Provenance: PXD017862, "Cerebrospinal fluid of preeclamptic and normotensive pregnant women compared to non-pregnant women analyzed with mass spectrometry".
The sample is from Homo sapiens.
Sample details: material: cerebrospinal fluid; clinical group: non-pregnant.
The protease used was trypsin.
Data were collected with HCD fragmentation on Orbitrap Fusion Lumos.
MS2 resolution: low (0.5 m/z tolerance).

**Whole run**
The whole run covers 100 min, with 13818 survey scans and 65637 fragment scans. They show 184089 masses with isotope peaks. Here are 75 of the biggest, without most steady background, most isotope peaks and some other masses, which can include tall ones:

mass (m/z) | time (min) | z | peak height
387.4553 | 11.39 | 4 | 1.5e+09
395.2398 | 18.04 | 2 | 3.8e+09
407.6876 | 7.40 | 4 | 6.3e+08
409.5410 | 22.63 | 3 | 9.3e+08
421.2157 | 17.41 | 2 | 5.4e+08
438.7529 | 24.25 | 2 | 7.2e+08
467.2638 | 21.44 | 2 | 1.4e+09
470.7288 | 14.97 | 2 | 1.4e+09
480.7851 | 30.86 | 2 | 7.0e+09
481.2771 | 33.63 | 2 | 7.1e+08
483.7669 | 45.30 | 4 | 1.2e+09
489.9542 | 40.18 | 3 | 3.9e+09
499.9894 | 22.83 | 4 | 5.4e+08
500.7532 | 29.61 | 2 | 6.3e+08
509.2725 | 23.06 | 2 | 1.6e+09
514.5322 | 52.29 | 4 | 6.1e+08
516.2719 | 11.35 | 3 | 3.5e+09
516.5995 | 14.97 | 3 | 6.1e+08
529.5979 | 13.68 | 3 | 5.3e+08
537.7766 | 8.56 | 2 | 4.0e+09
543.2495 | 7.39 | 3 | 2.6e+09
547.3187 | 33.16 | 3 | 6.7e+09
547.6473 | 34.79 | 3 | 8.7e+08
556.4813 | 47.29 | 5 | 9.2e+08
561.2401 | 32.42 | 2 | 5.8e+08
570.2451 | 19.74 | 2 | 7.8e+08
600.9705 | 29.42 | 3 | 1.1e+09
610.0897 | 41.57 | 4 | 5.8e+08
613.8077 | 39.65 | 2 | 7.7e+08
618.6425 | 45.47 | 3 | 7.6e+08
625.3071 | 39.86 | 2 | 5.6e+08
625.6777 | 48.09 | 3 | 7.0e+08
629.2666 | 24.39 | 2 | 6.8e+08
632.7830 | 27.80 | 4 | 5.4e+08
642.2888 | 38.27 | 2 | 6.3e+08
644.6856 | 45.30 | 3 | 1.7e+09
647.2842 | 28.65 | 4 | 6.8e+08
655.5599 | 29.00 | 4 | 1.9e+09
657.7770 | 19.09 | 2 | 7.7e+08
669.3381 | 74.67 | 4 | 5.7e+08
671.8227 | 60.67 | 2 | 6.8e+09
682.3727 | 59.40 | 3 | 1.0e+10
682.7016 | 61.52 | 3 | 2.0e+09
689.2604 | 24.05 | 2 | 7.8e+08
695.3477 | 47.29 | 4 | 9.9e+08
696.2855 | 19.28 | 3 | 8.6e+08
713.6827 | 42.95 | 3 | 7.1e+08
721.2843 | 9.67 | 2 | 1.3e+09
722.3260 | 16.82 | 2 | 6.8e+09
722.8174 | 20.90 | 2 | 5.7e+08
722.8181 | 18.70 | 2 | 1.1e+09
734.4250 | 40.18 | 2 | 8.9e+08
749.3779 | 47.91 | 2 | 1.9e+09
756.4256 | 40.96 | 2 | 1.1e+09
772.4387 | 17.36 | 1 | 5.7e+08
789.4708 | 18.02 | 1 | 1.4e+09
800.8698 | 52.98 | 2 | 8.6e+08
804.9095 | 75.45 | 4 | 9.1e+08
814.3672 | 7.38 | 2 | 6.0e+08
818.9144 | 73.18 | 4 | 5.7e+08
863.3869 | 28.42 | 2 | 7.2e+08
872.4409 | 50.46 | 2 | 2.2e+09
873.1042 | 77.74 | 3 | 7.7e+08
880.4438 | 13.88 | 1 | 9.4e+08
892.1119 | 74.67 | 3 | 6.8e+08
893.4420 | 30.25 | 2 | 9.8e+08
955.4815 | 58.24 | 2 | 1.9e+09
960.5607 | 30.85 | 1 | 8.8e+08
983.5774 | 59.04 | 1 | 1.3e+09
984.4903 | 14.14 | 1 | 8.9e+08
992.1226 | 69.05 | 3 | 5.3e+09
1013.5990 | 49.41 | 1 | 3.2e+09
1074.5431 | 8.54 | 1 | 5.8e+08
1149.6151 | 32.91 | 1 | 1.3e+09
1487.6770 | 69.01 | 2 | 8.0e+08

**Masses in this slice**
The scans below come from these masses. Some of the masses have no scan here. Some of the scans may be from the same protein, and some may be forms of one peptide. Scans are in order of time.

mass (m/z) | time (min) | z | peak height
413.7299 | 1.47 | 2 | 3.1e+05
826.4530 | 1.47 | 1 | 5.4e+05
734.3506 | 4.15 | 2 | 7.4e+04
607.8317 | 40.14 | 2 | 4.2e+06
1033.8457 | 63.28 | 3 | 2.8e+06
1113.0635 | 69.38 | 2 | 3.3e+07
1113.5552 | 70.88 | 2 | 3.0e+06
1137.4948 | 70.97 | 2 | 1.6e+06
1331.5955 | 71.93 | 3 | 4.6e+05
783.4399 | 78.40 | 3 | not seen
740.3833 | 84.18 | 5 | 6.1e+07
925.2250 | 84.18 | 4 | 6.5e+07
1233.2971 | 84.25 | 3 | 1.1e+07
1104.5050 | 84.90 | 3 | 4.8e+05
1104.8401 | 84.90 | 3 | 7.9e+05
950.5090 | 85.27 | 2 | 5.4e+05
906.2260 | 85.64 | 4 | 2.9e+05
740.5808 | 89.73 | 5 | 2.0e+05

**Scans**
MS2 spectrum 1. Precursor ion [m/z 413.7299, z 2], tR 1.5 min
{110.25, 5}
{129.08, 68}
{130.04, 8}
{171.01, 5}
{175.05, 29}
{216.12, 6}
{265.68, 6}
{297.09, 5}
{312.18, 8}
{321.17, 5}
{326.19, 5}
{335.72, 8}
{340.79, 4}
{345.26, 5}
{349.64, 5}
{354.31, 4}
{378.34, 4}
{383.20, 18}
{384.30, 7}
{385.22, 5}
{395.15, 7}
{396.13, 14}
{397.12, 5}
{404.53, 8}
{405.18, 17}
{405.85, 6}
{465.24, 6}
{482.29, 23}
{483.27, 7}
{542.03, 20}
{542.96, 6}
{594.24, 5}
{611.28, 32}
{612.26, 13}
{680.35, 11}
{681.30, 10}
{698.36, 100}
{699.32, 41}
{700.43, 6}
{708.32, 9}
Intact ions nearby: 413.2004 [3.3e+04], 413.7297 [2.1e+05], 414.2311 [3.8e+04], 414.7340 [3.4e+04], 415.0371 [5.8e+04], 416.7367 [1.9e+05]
Fragment annotation:
* 698.36 = y6
* 699.32 = y6 isotope
* 611.28 = y5
* 175.05 = y1
* 482.29 = y4
* 383.20 = y3
* 612.26 = y5 isotope
* 680.35 = y6-H2O
* 404.53 = precursor-H2O(2+)
* 312.18 = y2
* 384.30 = y3 isotope
* 483.27 = y4 isotope
* 216.12 = b2
* 465.24 = y4-NH3
* 594.24 = y5-NH3
* 345.26 = b3
* 349.64 = y6(2+)
Assignment: KSEVAHR
Est. probability: 0.99

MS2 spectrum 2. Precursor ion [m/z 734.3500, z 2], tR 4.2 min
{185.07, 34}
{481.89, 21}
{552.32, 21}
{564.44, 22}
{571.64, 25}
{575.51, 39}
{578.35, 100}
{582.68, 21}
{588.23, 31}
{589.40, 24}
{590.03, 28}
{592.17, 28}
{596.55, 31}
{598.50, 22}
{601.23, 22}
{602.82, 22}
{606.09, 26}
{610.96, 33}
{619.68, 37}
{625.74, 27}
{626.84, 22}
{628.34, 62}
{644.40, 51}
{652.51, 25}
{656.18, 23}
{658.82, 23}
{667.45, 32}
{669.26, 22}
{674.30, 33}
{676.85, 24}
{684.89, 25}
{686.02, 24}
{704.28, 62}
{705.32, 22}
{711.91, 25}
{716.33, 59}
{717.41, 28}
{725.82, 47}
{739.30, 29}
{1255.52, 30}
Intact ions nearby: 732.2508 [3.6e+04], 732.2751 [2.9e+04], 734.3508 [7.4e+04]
Fragment annotation:
* 628.34 = y12(2+)
* 725.82 = precursor-H2O(2+)
* 185.07 = a2
* 1255.52 = y12
* 739.30 = y7
* 684.89 = y13(2+)
* 601.23 = b6
Assignment: VISDGEQGGQQGHR
Est. probability: 0.90

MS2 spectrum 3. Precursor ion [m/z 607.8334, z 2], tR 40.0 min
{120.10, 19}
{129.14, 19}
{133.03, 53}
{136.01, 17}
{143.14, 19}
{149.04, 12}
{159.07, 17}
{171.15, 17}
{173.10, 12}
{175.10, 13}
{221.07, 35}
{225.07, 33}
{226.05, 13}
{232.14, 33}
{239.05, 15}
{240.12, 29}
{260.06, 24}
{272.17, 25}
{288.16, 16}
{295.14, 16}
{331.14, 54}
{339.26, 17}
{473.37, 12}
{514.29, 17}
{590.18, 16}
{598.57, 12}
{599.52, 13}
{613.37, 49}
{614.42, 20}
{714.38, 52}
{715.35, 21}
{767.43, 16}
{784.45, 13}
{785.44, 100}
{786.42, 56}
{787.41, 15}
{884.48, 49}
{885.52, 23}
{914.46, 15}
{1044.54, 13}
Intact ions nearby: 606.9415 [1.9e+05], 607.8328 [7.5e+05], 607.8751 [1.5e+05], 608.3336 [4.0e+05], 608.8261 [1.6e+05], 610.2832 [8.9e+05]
Fragment annotation:
* 785.44 = y7
* 786.42 = y7 isotope
* 331.14 = b3
* 714.38 = y6
* 613.37 = y5
* 884.48 = y8
* 885.52 = y8 isotope
* 715.35 = y6 isotope
* 614.42 = y5 isotope
* 143.14 = a2
* 171.15 = b2
* 288.16 = y2
* 767.43 = y7-H2O
* 1044.54 = y9
* 175.10 = y1
Assignment: GLC(cam)VATPVQ(deam)LR
Est. probability: 0.95

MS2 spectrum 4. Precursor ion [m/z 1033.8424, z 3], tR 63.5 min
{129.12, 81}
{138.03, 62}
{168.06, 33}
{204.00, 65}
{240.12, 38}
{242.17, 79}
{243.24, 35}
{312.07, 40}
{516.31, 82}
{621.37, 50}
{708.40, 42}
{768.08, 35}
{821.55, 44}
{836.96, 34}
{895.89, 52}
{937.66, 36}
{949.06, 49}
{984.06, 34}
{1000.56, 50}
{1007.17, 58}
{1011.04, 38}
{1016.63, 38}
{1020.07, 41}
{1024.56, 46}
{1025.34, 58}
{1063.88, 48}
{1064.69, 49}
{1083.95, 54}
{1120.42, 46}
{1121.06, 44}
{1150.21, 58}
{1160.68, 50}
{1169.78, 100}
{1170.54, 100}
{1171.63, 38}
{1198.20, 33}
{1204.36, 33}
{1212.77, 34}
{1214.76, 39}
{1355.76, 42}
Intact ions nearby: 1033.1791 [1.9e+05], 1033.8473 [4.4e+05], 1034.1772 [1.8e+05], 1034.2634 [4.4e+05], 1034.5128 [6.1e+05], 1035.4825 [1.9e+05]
Fragment annotation:
* 242.17 = b2
* 1007.17 = y18(2+)
* 621.37 = y5
* 1064.69 = y9
* 1063.88 = y19(2+)
* 1120.42 = y20(2+)
* 821.55 = y7
* 1355.76 = y12
* 708.40 = y6
* 312.07 = y2
Assignment: LQETSN(deam)WLLSQQQADGSFQDLSPVIHR as its M+1 isotope
Est. probability: 0.60
Other possibilities: anything else 0.40

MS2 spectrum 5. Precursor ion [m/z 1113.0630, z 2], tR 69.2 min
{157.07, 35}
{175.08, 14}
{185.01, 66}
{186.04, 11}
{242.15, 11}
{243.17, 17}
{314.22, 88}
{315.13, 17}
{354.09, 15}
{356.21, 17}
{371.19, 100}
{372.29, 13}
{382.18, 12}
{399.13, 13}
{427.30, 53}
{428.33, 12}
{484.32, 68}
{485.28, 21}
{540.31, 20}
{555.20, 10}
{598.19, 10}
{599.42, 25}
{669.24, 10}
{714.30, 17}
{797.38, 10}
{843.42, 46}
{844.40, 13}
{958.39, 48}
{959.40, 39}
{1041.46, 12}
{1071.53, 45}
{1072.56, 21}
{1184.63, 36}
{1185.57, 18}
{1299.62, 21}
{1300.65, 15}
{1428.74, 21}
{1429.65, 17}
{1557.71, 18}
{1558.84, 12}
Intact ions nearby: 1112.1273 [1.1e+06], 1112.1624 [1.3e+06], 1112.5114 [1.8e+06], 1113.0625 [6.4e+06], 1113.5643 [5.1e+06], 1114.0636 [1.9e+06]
Fragment annotation:
* 371.19 = y3
* 314.22 = b3
* 484.32 = y4
* 185.01 = b2
* 427.30 = b4
* 958.39 = y8
* 843.42 = y7
* 1071.53 = y9
* 1184.63 = y10
* 157.07 = a2 or y1-H2O
* 599.42 = y5
* 1072.56 = y9 isotope
* 1299.62 = y11
* 1428.74 = y12
* 485.28 = y4 isotope
* 540.31 = b5
* 1185.57 = y10 isotope
* 1557.71 = y13
* 1429.65 = y12 isotope
* 714.30 = y6
* 1300.65 = y11 isotope
* 175.08 = y1
* 372.29 = y3 isotope
* 844.40 = y7 isotope
* 1041.46 = b9
* 1558.84 = y13 isotope
* 428.33 = b4 isotope
* 797.38 = b7
Assignment: ALEILQEEDLIDEDDIPVR
Est. probability: 0.99

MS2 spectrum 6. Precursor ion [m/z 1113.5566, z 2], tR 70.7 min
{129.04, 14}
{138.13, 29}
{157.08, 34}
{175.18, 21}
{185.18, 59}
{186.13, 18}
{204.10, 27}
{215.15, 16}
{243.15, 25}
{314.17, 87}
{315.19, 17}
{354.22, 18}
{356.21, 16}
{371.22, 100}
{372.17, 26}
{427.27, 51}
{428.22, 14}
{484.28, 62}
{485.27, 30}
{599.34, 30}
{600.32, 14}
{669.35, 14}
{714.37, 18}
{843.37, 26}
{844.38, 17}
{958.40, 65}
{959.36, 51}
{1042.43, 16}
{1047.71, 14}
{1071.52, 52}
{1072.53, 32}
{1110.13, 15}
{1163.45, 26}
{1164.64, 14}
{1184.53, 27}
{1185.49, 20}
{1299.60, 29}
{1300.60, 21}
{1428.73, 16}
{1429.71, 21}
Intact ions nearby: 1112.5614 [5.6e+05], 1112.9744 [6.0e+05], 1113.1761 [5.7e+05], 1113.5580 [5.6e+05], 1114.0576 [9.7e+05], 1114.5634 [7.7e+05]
Compared with scan 5, the neutral mass is about 0.99 Da heavier. The peaks in common include scan 5's y5, y6, y7, y8, y9, y10, y11 and y12.
Fragment annotation:
* 371.22 = y3
* 314.17 = b3
* 958.40 = y8
* 484.28 = y4
* 185.18 = b2
* 1071.52 = y9
* 959.36 = y8 isotope
* 427.27 = b4
* 157.08 = a2
* 1072.53 = y9 isotope
* 599.34 = y5
* 1299.60 = y11
* 1184.53 = y10
* 843.37 = y7
* 372.17 = y3 isotope
* 1300.60 = y11 isotope
* 175.18 = y1
* 1185.49 = y10 isotope
* 714.37 = y6
* 354.22 = y3-NH3
* 844.38 = y7 isotope
* 1428.73 = y12
* 1042.43 = b9
* 428.22 = b4 isotope
* 600.32 = y5 isotope
* 669.35 = b6
Assignment: ALEILQ(deam)EEDLIDEDDIPVR
Est. probability: 0.90

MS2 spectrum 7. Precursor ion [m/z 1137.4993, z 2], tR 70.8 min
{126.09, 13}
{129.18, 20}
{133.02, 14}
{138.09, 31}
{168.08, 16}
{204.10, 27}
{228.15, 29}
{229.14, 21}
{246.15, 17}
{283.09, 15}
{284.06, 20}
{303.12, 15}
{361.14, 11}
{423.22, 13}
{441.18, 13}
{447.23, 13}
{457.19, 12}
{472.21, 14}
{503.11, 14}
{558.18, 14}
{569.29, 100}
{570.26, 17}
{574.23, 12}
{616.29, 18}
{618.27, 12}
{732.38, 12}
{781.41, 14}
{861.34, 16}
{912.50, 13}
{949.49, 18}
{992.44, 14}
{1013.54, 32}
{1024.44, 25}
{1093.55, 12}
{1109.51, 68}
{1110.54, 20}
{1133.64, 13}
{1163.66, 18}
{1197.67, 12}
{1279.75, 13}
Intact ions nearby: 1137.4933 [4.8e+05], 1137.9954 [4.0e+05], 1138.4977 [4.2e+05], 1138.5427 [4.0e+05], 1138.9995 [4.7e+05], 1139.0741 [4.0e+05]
Fragment annotation:
* 228.15 = y2-H2O
* 1024.44 = y9-NH3
* 616.29 = b6
* 246.15 = y2
* 303.12 = b3
* 992.44 = b9
* 503.11 = b5
* 912.50 = y8
* 126.09 = b2-NH3
* 732.38 = y7-NH3
* 574.23 = y5-NH3
Assignment: AAC(cam)AQ(deam)LNDFLQEYGTQGC(cam)QV
Est. probability: 0.85
Other possibilities: anything else 0.15

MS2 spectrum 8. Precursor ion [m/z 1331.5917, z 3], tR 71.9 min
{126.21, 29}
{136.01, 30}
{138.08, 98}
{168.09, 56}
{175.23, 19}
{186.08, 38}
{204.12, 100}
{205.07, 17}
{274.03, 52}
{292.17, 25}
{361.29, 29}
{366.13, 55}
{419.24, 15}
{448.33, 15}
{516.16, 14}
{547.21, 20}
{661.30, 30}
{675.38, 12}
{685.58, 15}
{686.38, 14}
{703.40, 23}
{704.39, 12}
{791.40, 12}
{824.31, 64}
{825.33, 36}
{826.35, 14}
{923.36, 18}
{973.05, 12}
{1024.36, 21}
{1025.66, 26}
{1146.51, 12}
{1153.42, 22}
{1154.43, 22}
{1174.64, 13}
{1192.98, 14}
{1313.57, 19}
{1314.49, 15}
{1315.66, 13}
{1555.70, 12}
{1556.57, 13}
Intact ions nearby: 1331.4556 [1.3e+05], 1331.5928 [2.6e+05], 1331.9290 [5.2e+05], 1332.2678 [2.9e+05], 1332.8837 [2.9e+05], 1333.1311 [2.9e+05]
Fragment annotation:
* 824.31 = y6
* 274.03 = y4(2+)
* 825.33 = y6 isotope
* 136.01 = immonium Y
* 661.30 = y5
* 361.29 = y2
* 703.40 = b7
* 1153.42 = y9
* 1024.36 = y8
* 547.21 = y4
* 1313.57 = y10
* 175.23 = y1
* 923.36 = y7
* 448.33 = a5
* 1314.49 = y10 isotope
* 1556.57 = y13 isotope
* 1174.64 = b11
* 1555.70 = y13
* 1146.51 = a11
* 704.39 = b7 isotope
* 675.38 = a7
Assignment: AALGYNILTQEDAQSVYDASYYGGQC(cam)ETVYNGEWR as its M+1 isotope
Est. probability: 0.25
Other possibilities: AALGYNILTQEDAQ(deam)SVYDASYYGGQC(cam)ETVYNGEWR 0.25; AALGYNILTQEDAQSVYDASYYGGQ(deam)C(cam)ETVYNGEWR 0.20; AALGYNILTQ(deam)EDAQSVYDASYYGGQC(cam)ETVYNGEWR 0.05; anything else 0.25

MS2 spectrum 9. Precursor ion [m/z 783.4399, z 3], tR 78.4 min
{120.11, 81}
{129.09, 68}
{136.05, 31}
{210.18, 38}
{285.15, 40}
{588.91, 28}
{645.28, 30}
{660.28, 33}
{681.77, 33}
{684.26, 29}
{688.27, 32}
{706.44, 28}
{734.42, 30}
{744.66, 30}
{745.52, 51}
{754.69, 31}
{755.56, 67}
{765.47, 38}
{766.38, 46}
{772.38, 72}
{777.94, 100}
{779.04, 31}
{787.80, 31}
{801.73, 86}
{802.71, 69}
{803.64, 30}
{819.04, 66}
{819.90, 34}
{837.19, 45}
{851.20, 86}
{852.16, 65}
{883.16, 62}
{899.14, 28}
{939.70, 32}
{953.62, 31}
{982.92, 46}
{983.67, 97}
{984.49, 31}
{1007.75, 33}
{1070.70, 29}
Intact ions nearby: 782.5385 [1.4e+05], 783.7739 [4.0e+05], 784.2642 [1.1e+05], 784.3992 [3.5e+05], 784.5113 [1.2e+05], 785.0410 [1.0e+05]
Fragment annotation:
* 129.09 = y1-H2O
* 819.04 = y15(2+)
* 745.52 = y21(3+)
* 754.69 = b15(2+)
* 734.42 = y13(2+) or b21(3+)
* 684.26 = y12(2+)
Assignment: LSAQDPVVAVAEDGREKPKLPK as its M+1 isotope
Est. probability: 0.35
Other possibilities: ARLTDPIPTTETSIAPRQRPK 0.05; anything else 0.60
Different peptides fit this precursor.

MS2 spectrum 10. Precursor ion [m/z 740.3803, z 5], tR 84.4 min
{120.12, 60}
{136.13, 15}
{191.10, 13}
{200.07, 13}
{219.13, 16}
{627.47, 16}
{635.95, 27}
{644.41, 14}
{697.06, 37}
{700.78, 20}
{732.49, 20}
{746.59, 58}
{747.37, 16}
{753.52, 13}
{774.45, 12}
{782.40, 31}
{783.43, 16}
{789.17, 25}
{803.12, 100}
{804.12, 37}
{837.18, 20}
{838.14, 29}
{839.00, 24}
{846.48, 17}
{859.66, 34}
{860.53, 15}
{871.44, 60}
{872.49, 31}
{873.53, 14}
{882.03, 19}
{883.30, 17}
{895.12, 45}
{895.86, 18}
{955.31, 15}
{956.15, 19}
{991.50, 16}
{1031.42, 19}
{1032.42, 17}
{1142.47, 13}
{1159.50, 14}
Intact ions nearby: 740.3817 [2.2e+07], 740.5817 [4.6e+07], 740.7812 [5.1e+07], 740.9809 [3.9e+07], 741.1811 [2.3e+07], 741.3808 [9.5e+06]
Fragment annotation:
* 803.12 = b14(2+)
* 120.12 = immonium F
* 871.44 = y7
* 746.59 = b13(2+)
* 895.12 = b16(2+)
* 697.06 = b12(2+)
* 859.66 = b15(2+)
* 782.40 = y12(2+)
* 872.49 = y7 isotope
* 700.78 = y11(2+)
* 1031.42 = y8
* 882.03 = y14(2+)
* 846.48 = y13(2+)
* 627.47 = y5
* 136.13 = immonium Y
* 955.31 = y15(2+)
* 644.41 = y10(2+)
* 1159.50 = y9
* 1142.47 = y9-NH3
* 774.45 = y6
Assignment: FKDLGEENFKALVLIAFAQYLQQC(cam)PFEDHVK
Est. probability: 0.99

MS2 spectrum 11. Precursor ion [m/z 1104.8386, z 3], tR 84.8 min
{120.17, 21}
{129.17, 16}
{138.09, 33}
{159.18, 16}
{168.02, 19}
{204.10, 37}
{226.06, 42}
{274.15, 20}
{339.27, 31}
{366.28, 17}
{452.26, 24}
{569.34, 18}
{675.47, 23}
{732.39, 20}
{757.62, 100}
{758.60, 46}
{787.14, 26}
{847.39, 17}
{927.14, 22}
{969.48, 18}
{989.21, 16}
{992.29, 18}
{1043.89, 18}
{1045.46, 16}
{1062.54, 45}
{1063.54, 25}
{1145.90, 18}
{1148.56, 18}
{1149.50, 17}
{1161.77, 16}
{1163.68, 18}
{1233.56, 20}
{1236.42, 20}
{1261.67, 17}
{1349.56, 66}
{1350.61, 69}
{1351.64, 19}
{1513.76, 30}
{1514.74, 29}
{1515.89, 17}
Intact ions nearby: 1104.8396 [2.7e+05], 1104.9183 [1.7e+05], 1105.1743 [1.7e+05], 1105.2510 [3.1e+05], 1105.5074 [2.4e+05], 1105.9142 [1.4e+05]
Fragment annotation:
* 1350.61 = y11 isotope
* 1349.56 = y11
* 226.06 = b2-H2O
* 675.47 = y11(2+)
* 1233.56 = b21(2+) or a11
* 732.39 = y6
* 569.34 = y5
* 1148.56 = b10
* 1261.67 = b11
* 129.17 = y1-H2O
Assignment: KDDIMLDEGMLQSLMELPDQYNYGMYAK as its M+1 isotope
Est. probability: 0.55
Other possibilities: KDDIMLDEGMLQSLMELPDQYN(deam)YGMYAK 0.05; anything else 0.40
Either deamidation, or the instrument picked a heavier isotope.

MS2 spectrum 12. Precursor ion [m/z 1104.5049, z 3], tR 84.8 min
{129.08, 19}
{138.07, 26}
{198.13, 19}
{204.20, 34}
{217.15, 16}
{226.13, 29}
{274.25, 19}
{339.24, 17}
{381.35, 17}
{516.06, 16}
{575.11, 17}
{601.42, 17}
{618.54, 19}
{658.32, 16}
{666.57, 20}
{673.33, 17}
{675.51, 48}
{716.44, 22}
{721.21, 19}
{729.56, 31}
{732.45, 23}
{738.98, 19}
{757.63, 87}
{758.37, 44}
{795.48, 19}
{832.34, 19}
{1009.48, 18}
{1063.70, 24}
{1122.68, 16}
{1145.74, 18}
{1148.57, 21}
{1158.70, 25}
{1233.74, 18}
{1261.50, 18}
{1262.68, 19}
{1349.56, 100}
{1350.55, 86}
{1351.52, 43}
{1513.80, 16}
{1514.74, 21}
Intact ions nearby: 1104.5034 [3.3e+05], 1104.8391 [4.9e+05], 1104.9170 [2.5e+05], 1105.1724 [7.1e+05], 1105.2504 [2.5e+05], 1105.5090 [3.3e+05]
Fragment annotation:
* 1349.56 = y11
* 1350.55 = y11 isotope
* 675.51 = y11(2+)
* 226.13 = b2-H2O
* 732.45 = y6
* 716.44 = b6
* 1148.57 = b10
* 129.08 = y1-H2O
* 738.98 = b13(2+)
* 795.48 = b14(2+)
* 1009.48 = y8
* 1233.74 = b21(2+)
* 1261.50 = b11
* 381.35 = y3
* 575.11 = b10(2+)
Assignment: KDDIMLDEGMLQSLMELPDQYNYGMYAK
Est. probability: 0.90

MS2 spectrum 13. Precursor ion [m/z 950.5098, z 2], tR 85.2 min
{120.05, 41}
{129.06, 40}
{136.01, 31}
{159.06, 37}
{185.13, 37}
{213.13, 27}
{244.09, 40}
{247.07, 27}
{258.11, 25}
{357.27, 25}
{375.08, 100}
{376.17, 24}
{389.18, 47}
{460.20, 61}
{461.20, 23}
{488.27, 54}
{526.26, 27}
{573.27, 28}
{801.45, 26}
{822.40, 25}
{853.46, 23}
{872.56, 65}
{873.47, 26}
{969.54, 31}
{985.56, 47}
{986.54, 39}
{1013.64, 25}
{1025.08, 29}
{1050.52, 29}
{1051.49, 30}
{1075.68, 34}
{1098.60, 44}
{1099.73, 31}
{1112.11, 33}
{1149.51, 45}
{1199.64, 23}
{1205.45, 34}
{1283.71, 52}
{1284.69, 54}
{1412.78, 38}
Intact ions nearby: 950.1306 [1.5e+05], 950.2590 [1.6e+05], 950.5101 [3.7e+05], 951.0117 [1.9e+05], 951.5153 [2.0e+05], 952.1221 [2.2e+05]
Fragment annotation:
* 375.08 = b3
* 872.56 = y8
* 460.20 = y4
* 488.27 = b4
* 1283.71 = y12
* 985.56 = y9
* 389.18 = y3
* 1098.60 = y10
* 129.06 = y1-H2O
* 1412.78 = y13
* 1099.73 = y10 isotope
* 573.27 = y5
* 247.07 = b2
* 801.45 = y7
* 873.47 = y8 isotope
* 258.11 = y2-H2O
* 376.17 = b3 isotope
* 461.20 = y4 isotope
Assignment: MDQLEGQLLAQ(deam)VLALEK
Est. probability: 0.95

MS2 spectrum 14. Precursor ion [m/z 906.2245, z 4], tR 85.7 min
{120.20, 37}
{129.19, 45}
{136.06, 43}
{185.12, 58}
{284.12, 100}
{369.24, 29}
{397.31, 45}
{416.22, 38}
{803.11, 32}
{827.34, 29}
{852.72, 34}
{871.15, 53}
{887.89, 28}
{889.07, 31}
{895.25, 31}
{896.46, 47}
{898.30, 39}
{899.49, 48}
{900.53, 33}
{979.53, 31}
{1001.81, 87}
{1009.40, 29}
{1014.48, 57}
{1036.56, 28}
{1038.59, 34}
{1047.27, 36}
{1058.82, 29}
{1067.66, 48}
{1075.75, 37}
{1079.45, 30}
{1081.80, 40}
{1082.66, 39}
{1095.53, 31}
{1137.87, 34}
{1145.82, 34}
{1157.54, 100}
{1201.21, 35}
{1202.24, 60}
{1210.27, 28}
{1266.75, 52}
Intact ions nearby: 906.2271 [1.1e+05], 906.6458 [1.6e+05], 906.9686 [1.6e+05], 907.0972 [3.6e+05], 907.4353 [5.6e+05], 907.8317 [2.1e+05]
Fragment annotation:
* 284.12 = b3
* 1001.81 = y17(2+)
* 185.12 = b2
* 1014.48 = y25(3+)
* 397.31 = b4
* 129.19 = y1-H2O
* 136.06 = immonium Y
* 1081.80 = y18(2+)
* 120.20 = immonium F
* 1075.75 = y27(3+)
* 1145.82 = y19(2+)
* 369.24 = a4
* 1036.56 = y9
Assignment: ALVLIAFAQYLQQC(cam)PFEDHVKLVNEVTEFAK as its M+1 isotope
Est. probability: 0.30
Other possibilities: ALVLIAFAQYLQ(deam)QC(cam)PFEDHVKLVNEVTEFAK 0.20; ALVLIAFAQYLQQ(deam)C(cam)PFEDHVKLVNEVTEFAK 0.20; anything else 0.30

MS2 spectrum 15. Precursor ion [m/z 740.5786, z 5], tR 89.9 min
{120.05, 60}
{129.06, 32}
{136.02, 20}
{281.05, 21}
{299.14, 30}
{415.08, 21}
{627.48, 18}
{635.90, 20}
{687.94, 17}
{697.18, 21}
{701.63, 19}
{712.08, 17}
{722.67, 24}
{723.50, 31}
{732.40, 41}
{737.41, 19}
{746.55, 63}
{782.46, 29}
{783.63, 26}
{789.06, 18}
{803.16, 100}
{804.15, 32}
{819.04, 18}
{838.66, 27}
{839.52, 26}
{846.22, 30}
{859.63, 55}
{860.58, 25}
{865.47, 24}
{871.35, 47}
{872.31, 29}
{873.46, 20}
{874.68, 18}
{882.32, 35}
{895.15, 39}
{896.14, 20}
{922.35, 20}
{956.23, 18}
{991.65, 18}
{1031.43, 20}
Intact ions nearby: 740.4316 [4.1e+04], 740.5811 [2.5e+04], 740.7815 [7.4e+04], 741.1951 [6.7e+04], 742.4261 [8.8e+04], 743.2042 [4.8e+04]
Fragment annotation:
* 803.16 = b14(2+)
* 746.55 = b13(2+)
* 120.05 = immonium F
* 859.63 = b15(2+)
* 871.35 = y7
* 895.15 = b16(2+)
* 882.32 = y14(2+)
* 129.06 = y1-H2O
* 872.31 = y7 isotope
* 782.46 = y12(2+)
* 281.05 = b5(2+)
* 697.18 = b12(2+)
* 136.02 = immonium Y
* 1031.43 = y8
* 627.48 = y5
* 991.65 = y16(2+)
* 956.23 = y15(2+)
Assignment: FKDLGEENFKALVLIAFAQ(deam)YLQQC(cam)PFEDHVK
Est. probability: 0.35
Other possibilities: FKDLGEENFKALVLIAFAQYLQ(deam)QC(cam)PFEDHVK 0.20; FKDLGEENFKALVLIAFAQYLQQ(deam)C(cam)PFEDHVK 0.20; FKDLGEENFKALVLIAFAQYLQQC(cam)PFEDHVK as its M+1 isotope 0.05; anything else 0.20

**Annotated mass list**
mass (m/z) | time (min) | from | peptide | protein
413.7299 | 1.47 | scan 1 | KSEVAHR | ALB
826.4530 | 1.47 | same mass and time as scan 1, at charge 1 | KSEVAHR | ALB
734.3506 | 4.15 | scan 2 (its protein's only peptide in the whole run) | VISDGEQGGQQGHR | SLC38A10 (rests on one peptide)
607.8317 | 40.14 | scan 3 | GLC(cam)VATPVQ(deam)LR | C4B (or a close relative)
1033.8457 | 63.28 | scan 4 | LQETSN(deam)WLLSQQQADGSFQDLSPVIHR as its M+1 isotope (uncertain) | C4B, if the peptide is right
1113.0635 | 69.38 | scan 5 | ALEILQEEDLIDEDDIPVR | C4B (or a close relative)
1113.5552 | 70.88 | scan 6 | ALEILQ(deam)EEDLIDEDDIPVR | C4B (or a close relative)
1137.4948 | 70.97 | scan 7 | AAC(cam)AQ(deam)LNDFLQEYGTQGC(cam)QV | C4B (or a close relative)
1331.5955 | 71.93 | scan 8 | AALGYNILTQEDAQSVYDASYYGGQC(cam)ETVYNGEWR as its M+1 isotope (only a guess) | C8A, if the peptide is right
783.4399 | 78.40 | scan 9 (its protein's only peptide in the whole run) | LSAQDPVVAVAEDGREKPKLPK as its M+1 isotope (only a guess) | SLC38A10, if the peptide is right (rests on one peptide)
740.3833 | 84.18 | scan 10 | FKDLGEENFKALVLIAFAQYLQQC(cam)PFEDHVK | ALB
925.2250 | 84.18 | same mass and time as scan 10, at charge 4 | FKDLGEENFKALVLIAFAQYLQQC(cam)PFEDHVK | ALB
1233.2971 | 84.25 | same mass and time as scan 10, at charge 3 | FKDLGEENFKALVLIAFAQYLQQC(cam)PFEDHVK | ALB
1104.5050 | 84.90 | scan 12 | KDDIMLDEGMLQSLMELPDQYNYGMYAK | C8A
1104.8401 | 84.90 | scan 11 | KDDIMLDEGMLQSLMELPDQYNYGMYAK as its M+1 isotope (uncertain) | C8A, if the peptide is right
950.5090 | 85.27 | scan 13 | MDQLEGQLLAQ(deam)VLALEK | NPTXR
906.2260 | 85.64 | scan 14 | ALVLIAFAQYLQQC(cam)PFEDHVKLVNEVTEFAK as its M+1 isotope (only a guess) | ALB, if the peptide is right
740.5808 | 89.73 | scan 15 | FKDLGEENFKALVLIAFAQ(deam)YLQQC(cam)PFEDHVK (modification uncertain) | ALB

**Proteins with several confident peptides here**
- Scans 1, 10 and 15: 2 peptides of Albumin (ALB, P02768). These scans cover residues 28-65 of its 609 residues. Scan 14 may belong here too.
- Scans 3, 5, 6 and 7: 3 peptides of Complement C4-B (C4B, P0C0L5). These scans cover residues 757-775, 818-828 and 1725-1744 of its 1744 residues. Each could also come from a close relative. Scan 4 may belong here too.